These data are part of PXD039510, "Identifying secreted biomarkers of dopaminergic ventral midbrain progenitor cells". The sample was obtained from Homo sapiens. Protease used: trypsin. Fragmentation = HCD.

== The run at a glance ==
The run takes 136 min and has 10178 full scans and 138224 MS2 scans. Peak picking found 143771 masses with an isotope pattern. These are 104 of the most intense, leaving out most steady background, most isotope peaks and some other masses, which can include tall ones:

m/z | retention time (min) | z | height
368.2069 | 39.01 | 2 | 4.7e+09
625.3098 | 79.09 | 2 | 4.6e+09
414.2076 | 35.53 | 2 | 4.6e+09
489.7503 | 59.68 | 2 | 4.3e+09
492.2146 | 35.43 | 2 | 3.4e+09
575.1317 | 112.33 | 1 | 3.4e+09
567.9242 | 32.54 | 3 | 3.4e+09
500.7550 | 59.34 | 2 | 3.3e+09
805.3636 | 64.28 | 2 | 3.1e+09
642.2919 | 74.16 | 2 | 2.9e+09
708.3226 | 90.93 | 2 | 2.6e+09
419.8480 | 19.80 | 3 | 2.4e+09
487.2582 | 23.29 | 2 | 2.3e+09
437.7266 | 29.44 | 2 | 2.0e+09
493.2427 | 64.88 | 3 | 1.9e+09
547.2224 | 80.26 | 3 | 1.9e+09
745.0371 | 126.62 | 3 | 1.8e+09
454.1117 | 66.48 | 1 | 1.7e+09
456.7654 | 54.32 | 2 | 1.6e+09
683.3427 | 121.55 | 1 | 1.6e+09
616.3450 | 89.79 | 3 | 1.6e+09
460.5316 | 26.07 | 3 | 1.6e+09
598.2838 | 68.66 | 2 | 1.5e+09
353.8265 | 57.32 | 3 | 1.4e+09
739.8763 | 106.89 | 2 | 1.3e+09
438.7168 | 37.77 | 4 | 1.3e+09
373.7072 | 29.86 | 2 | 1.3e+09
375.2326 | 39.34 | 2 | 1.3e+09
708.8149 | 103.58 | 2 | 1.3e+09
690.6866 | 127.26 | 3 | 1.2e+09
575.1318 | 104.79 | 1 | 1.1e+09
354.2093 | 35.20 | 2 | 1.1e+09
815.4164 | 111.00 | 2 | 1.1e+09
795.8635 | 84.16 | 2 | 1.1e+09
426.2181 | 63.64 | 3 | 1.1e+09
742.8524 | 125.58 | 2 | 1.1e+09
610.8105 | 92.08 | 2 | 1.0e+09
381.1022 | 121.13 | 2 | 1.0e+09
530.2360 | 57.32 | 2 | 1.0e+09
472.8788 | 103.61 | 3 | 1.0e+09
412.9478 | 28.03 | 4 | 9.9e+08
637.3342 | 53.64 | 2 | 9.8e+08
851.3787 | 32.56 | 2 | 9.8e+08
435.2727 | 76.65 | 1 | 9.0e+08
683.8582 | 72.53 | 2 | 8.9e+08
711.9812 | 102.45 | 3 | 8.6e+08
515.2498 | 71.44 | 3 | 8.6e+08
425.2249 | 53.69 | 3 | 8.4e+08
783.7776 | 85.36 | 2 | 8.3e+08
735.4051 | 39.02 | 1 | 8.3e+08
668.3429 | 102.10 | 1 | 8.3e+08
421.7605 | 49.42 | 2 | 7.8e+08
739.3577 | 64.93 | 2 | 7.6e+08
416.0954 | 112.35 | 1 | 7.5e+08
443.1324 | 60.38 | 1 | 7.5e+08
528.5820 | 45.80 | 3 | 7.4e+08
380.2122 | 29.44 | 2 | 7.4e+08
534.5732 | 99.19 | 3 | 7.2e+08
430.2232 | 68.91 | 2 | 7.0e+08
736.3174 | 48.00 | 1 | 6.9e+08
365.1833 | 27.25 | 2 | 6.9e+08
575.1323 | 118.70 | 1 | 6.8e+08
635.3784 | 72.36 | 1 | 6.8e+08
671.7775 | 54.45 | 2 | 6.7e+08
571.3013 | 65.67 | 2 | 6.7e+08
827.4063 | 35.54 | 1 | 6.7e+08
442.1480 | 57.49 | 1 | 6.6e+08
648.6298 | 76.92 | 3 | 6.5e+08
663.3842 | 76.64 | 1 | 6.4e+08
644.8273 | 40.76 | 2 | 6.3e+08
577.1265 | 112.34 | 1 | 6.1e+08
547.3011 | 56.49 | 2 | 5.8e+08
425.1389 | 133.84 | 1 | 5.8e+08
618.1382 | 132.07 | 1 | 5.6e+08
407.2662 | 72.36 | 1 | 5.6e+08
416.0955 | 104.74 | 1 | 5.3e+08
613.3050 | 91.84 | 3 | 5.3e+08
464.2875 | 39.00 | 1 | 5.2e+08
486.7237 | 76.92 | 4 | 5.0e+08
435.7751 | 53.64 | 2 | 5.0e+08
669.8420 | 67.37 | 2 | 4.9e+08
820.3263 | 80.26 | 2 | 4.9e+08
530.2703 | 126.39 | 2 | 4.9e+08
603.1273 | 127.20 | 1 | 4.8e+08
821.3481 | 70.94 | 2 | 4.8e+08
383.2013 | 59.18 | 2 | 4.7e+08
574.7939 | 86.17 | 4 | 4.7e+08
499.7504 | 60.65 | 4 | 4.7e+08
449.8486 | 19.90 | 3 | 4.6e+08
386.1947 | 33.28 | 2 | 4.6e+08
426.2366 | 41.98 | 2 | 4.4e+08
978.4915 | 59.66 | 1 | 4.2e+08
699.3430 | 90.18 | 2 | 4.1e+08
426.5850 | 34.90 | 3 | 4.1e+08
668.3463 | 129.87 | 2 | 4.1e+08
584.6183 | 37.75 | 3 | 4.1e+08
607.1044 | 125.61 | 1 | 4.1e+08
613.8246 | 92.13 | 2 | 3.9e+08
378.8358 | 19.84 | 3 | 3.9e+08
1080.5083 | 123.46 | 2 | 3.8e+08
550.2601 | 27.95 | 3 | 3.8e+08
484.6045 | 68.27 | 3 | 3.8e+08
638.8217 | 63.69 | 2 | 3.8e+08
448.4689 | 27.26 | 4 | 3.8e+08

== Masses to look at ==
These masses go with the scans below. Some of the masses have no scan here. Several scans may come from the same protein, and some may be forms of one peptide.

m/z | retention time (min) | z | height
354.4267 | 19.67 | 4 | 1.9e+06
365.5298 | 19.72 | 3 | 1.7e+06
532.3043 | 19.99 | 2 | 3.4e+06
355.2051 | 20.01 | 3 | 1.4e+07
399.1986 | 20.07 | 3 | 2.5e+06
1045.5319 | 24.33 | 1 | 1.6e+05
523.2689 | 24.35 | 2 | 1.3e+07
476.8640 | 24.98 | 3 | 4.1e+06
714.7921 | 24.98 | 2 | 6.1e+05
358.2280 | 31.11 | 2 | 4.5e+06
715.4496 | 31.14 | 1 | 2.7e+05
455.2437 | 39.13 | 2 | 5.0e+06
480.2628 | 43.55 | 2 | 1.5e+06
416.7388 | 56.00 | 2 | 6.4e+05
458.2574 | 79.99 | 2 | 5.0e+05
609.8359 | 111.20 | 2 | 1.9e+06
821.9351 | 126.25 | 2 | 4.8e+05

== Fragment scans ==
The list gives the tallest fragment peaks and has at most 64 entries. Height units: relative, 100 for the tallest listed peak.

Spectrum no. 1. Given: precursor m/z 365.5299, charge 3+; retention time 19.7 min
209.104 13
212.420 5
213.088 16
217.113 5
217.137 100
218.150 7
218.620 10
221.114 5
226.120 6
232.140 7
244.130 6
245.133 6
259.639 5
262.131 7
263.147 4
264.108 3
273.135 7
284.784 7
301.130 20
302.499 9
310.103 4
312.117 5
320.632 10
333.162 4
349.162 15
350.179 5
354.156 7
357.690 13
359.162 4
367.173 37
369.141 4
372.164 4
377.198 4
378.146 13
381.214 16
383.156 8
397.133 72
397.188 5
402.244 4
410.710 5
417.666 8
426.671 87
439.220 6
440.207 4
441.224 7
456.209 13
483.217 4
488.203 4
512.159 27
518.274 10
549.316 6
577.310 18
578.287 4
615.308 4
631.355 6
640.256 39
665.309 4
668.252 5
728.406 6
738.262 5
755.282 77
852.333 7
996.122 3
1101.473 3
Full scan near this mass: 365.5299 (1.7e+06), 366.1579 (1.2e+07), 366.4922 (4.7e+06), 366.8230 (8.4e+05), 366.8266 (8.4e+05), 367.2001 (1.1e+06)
Best candidate: HAASPLHYAK
Certainty: 99%
From: BTB/POZ domain-containing protein 17 (BTBD17, A6NE02)
Annotation:
mz,ion
218.150,y2
381.214,y3
518.274,y4
259.639,y4^2
631.355,y5
728.406,y6
209.104,b2
367.173,b4
577.310,b6
357.690,b7^2
439.220,b8^2
262.131,b3-H2O
349.162,b4-H2O
549.316,a6

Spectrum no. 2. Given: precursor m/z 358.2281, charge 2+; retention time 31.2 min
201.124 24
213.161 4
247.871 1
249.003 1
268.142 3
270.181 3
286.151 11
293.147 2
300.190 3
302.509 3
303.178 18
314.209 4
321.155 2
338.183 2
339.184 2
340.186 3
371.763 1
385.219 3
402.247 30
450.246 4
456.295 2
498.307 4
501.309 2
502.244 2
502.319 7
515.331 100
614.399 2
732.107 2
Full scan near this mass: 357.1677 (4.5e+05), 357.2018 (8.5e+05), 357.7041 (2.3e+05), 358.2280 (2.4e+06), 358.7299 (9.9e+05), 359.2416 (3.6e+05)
Best candidate: TVLVGAR
Certainty: 98%
From: BTB/POZ domain-containing protein 17 (BTBD17, A6NE02)
Annotation:
mz,ion
303.178,y3
402.247,y4
515.331,y5
614.399,y6
201.124,b2
314.209,b3
286.151,y3-NH3
385.219,y4-NH3
498.307,y5-NH3
213.161,internal-VL
270.181,internal-LVG

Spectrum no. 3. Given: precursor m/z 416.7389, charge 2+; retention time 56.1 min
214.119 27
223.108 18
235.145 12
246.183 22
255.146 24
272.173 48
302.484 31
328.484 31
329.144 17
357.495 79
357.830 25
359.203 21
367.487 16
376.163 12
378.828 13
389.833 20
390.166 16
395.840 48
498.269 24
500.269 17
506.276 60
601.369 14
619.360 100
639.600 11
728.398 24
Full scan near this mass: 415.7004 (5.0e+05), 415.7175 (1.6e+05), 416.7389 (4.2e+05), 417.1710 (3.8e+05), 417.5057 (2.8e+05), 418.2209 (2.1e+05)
Best candidate: NVLFSPR
Certainty: 98%
From: BTB/POZ domain-containing protein 17 (BTBD17, A6NE02)
Annotation:
mz,ion
272.173,y2
359.203,y3
506.276,y4
619.360,y5
214.119,b2
255.146,y2-NH3

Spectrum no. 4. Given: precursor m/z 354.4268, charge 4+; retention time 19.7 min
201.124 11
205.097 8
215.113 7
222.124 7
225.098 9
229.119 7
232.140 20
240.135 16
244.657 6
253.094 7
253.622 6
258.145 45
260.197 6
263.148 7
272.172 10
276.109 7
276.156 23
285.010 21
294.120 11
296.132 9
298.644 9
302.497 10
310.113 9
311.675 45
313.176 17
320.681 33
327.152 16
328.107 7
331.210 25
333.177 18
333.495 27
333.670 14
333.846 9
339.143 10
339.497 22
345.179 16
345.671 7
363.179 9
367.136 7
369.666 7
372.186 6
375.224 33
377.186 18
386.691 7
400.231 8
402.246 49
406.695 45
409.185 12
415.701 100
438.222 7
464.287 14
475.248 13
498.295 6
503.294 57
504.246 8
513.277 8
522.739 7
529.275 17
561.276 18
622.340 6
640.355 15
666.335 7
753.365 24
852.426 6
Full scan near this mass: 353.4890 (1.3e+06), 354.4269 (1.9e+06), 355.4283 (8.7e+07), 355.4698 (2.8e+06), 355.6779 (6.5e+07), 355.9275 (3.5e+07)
Best candidate: GGDHVPVSHEQPR
Certainty: 90%
From: Solute carrier family 38 member 10 (SLC38A10, Q9HBR0)
Annotation:
mz,ion
272.172,y2
400.231,y3
529.275,y4
666.335,y5
333.670,y5^2
753.365,y6
377.186,y6^2
852.426,y7
475.248,y8^2
367.136,b4
339.143,a4

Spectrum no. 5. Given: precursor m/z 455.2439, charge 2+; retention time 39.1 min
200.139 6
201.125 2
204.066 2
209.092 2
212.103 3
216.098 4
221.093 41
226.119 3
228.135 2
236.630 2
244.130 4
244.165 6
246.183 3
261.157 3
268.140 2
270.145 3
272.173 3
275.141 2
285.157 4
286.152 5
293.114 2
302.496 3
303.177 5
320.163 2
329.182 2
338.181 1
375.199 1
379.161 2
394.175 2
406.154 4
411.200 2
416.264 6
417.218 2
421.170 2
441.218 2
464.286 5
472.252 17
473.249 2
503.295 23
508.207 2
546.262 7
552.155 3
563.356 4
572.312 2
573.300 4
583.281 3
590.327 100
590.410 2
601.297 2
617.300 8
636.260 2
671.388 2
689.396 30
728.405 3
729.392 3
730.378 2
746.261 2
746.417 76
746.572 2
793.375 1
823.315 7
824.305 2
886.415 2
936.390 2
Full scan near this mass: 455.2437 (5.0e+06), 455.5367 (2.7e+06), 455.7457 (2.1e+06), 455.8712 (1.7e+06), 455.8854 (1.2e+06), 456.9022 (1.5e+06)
Best candidate: YGVSSLQR
Certainty: 99%
From: BTB/POZ domain-containing protein 17 (BTBD17, A6NE02)
Annotation:
mz,ion
303.177,y2
416.264,y3
503.295,y4
590.327,y5
689.396,y6
746.417,y7
221.093,b2
320.163,b3
286.152,y2-NH3
572.312,y5-H2O
573.300,y5-NH3
671.388,y6-H2O
728.405,y7-H2O
729.392,y7-NH3
201.125,internal-SL
226.119,internal-GVS-H2O
244.130,internal-GVS
329.182,internal-SLQ

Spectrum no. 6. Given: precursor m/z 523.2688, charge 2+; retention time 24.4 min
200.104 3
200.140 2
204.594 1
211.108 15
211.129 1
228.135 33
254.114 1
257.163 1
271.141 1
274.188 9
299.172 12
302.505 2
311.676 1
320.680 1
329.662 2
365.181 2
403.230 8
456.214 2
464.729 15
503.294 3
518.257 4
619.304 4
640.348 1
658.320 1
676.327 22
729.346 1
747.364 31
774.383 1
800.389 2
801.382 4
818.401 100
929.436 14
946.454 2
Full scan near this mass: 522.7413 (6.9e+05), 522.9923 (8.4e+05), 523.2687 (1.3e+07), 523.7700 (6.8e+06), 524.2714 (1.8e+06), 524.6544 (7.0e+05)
Best candidate: VQAAGTDEVR
Certainty: 99%
From: BTB/POZ domain-containing protein 17 (BTBD17, A6NE02)
Annotation:
mz,ion
274.188,y2
403.230,y3
518.257,y4
619.304,y5
676.327,y6
747.364,y7
818.401,y8
946.454,y9
228.135,b2
299.172,b3
257.163,y2-NH3
658.320,y6-H2O
329.662,y6-H2O^2
729.346,y7-H2O
365.181,y7-H2O^2
800.389,y8-H2O
801.382,y8-NH3
929.436,y9-NH3
464.729,y9-H2O^2
211.108,b2-NH3
200.140,a2
200.104,internal-QA
271.141,internal-QAA

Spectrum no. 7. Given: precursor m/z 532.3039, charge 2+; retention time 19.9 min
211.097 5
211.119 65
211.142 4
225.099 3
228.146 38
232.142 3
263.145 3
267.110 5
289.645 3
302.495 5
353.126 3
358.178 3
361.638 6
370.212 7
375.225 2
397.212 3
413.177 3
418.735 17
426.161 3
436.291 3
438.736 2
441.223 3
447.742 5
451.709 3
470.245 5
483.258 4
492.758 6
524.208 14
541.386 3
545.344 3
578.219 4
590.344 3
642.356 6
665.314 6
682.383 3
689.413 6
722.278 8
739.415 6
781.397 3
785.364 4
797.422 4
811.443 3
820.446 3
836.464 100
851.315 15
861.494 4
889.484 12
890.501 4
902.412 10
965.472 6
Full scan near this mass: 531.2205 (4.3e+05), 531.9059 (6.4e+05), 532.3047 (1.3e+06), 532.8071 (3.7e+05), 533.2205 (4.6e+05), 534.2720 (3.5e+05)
Best candidate: ARPPPAVAER
Certainty: 95%
From: BTB/POZ domain-containing protein 17 (BTBD17, A6NE02)
Annotation:
mz,ion
642.356,y6
739.415,y7
370.212,y7^2
836.464,y8
418.735,y8^2
228.146,b2
590.344,b6
689.413,b7
889.484,b9
358.178,y3-NH3
211.119,b2-NH3
861.494,a9

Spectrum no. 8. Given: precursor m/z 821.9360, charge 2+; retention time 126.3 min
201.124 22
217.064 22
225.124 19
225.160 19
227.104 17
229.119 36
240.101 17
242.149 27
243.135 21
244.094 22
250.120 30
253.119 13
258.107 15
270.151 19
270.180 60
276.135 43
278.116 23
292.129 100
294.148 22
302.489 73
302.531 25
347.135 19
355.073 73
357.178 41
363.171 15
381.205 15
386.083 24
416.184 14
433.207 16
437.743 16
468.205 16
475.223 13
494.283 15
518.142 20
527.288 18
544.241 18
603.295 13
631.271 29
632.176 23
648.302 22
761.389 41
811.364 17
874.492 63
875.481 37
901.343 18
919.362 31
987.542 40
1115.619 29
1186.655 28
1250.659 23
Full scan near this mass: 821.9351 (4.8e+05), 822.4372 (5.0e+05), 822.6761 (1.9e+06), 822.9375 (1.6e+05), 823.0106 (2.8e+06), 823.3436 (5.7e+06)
Best candidate: HGPAVADLLLQAYQF
Certainty: 99%
From: BTB/POZ domain-containing protein 17 (BTBD17, A6NE02)
Annotation:
mz,ion
294.148,y2
363.171,b4
648.302,b7
761.389,b8
381.205,b8^2
874.492,b9
437.743,b9^2
987.542,b10
494.283,b10^2
1115.619,b11
1186.655,b12
276.135,y2-H2O
242.149,internal-AVA
357.178,internal-AVAD

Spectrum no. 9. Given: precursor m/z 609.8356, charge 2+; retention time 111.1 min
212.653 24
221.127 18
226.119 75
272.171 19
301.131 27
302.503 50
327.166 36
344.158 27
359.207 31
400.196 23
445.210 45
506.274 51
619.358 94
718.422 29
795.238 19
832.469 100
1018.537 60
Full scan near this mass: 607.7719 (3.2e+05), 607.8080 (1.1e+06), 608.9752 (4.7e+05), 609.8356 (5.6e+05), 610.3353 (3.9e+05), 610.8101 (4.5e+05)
Relative to scan 3, this peptide measures about 386.19 Da heavier. Shared peaks include that scan's y2, y3, y4 and y5.
Best candidate: VTWNVLFSPR
Certainty: 99%
From: BTB/POZ domain-containing protein 17 (BTBD17, A6NE02)
Annotation:
mz,ion
272.171,y2
359.207,y3
506.274,y4
619.358,y5
718.422,y6
832.469,y7
1018.537,y8
301.131,internal-WN
400.196,internal-WNV

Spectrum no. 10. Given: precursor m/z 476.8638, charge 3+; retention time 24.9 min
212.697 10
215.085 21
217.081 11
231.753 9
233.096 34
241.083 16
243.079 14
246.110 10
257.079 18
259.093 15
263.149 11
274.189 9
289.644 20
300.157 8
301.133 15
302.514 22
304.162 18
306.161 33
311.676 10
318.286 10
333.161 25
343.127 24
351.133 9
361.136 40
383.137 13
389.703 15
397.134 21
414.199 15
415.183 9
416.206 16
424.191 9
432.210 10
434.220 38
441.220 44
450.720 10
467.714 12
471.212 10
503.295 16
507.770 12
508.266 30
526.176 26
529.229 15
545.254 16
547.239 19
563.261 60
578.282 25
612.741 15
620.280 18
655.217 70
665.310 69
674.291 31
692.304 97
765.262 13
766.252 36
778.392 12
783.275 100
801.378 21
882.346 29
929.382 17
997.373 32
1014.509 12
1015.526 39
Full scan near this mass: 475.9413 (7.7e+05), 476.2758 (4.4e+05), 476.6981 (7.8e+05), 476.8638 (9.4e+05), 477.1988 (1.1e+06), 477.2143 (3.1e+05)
Best candidate: SVSGTDVQEEC(+119.00)R
Certainty: 90%
From: Nuclear autoantigenic sperm protein (NASP, P49321)
Annotation:
mz,ion
397.134,y2
526.176,y3
655.217,y4
783.275,y5
882.346,y6
997.373,y7
432.210,b5
547.239,b6
765.262,y5-H2O
766.252,y5-NH3
383.137,y5-H2O^2
612.741,y10-H2O^2
414.199,b5-H2O
529.229,b6-H2O
246.110,internal-SGT
361.136,internal-SGTD

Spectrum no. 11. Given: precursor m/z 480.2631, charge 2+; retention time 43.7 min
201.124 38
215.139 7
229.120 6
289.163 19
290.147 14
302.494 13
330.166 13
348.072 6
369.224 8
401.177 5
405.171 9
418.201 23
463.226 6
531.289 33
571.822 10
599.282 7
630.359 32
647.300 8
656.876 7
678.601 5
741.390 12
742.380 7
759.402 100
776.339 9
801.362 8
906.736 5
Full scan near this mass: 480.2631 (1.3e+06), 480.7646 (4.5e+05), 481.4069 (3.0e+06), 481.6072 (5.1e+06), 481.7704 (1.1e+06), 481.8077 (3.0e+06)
Best candidate: SIEVIENR
Certainty: 99%
From: Nuclear autoantigenic sperm protein (NASP, P49321)
Annotation:
mz,ion
289.163,y2
418.201,y3
531.289,y4
630.359,y5
759.402,y6
201.124,b2
330.166,b3
401.177,y3-NH3
741.390,y6-H2O
742.380,y6-NH3
229.120,internal-EV

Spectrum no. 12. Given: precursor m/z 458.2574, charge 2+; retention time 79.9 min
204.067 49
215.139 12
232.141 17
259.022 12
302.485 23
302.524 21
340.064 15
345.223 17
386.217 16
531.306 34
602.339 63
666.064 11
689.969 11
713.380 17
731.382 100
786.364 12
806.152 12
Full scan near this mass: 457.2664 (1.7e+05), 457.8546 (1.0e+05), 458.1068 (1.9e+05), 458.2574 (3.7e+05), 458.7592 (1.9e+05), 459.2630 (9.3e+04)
Best candidate: ALEAWLGR
Certainty: 99%
From: BTB/POZ domain-containing protein 17 (BTBD17, A6NE02)
Annotation:
mz,ion
232.141,y2
345.223,y3
531.306,y4
602.339,y5
731.382,y6
713.380,y6-H2O

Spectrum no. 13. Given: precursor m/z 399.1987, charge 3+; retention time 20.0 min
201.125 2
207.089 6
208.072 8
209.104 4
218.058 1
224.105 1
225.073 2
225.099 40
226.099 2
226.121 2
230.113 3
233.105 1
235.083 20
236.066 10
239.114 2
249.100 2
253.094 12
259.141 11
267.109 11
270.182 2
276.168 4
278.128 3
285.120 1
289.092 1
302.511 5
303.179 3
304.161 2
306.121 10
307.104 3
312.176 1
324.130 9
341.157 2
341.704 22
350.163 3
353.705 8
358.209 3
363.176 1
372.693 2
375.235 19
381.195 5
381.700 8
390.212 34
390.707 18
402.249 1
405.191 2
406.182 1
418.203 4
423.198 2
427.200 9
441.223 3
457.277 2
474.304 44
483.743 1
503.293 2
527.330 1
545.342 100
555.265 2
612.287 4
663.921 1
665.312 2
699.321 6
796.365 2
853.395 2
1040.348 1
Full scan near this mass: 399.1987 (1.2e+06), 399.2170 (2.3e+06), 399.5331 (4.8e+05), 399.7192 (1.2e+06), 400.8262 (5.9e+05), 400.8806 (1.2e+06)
Best candidate: TQLGPSGHDAGR
Certainty: 90%
From: BTB/POZ domain-containing protein 17 (BTBD17, A6NE02)
Annotation:
mz,ion
303.179,y3
418.203,y4
555.265,y5
612.287,y6
699.321,y7
350.163,y7^2
796.365,y8
853.395,y9
427.200,y9^2
483.743,y10^2
230.113,b2
341.157,y7-H2O^2

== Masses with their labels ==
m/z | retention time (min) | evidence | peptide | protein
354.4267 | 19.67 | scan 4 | GGDHVPVSHEQPR | SLC38A10
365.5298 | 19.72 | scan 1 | HAASPLHYAK | BTBD17
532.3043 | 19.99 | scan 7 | ARPPPAVAER | BTBD17
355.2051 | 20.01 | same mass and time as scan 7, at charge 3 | ARPPPAVAER | BTBD17
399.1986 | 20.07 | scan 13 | TQLGPSGHDAGR | BTBD17
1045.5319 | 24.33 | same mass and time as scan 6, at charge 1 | VQAAGTDEVR | BTBD17
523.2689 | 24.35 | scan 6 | VQAAGTDEVR | BTBD17
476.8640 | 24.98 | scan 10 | SVSGTDVQEEC(+119.00)R | NASP
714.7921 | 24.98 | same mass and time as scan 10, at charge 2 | SVSGTDVQEEC(+119.00)R | NASP
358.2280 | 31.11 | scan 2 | TVLVGAR | BTBD17
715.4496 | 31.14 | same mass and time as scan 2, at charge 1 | TVLVGAR | BTBD17
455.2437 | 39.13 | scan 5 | YGVSSLQR | BTBD17
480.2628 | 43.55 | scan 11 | SIEVIENR | NASP
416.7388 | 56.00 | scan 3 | NVLFSPR | BTBD17
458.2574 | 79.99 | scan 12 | ALEAWLGR | BTBD17
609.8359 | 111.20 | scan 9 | VTWNVLFSPR | BTBD17
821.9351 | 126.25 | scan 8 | HGPAVADLLLQAYQF | BTBD17

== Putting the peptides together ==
- Scans 1, 2, 3, 5, 6, 7, 8, 9, 12 and 13: 10 peptides of BTB/POZ domain-containing protein 17 (BTBD17, A6NE02). These scans cover residues 69-78, 145-152, 233-250, 278-302, 341-352, 354-363 and 412-418 of its 478 residues.
- Scans 10 and 11: 2 peptides of Nuclear autoantigenic sperm protein (NASP, P49321). These scans cover residues 244-255 and 610-617 of its 788 residues.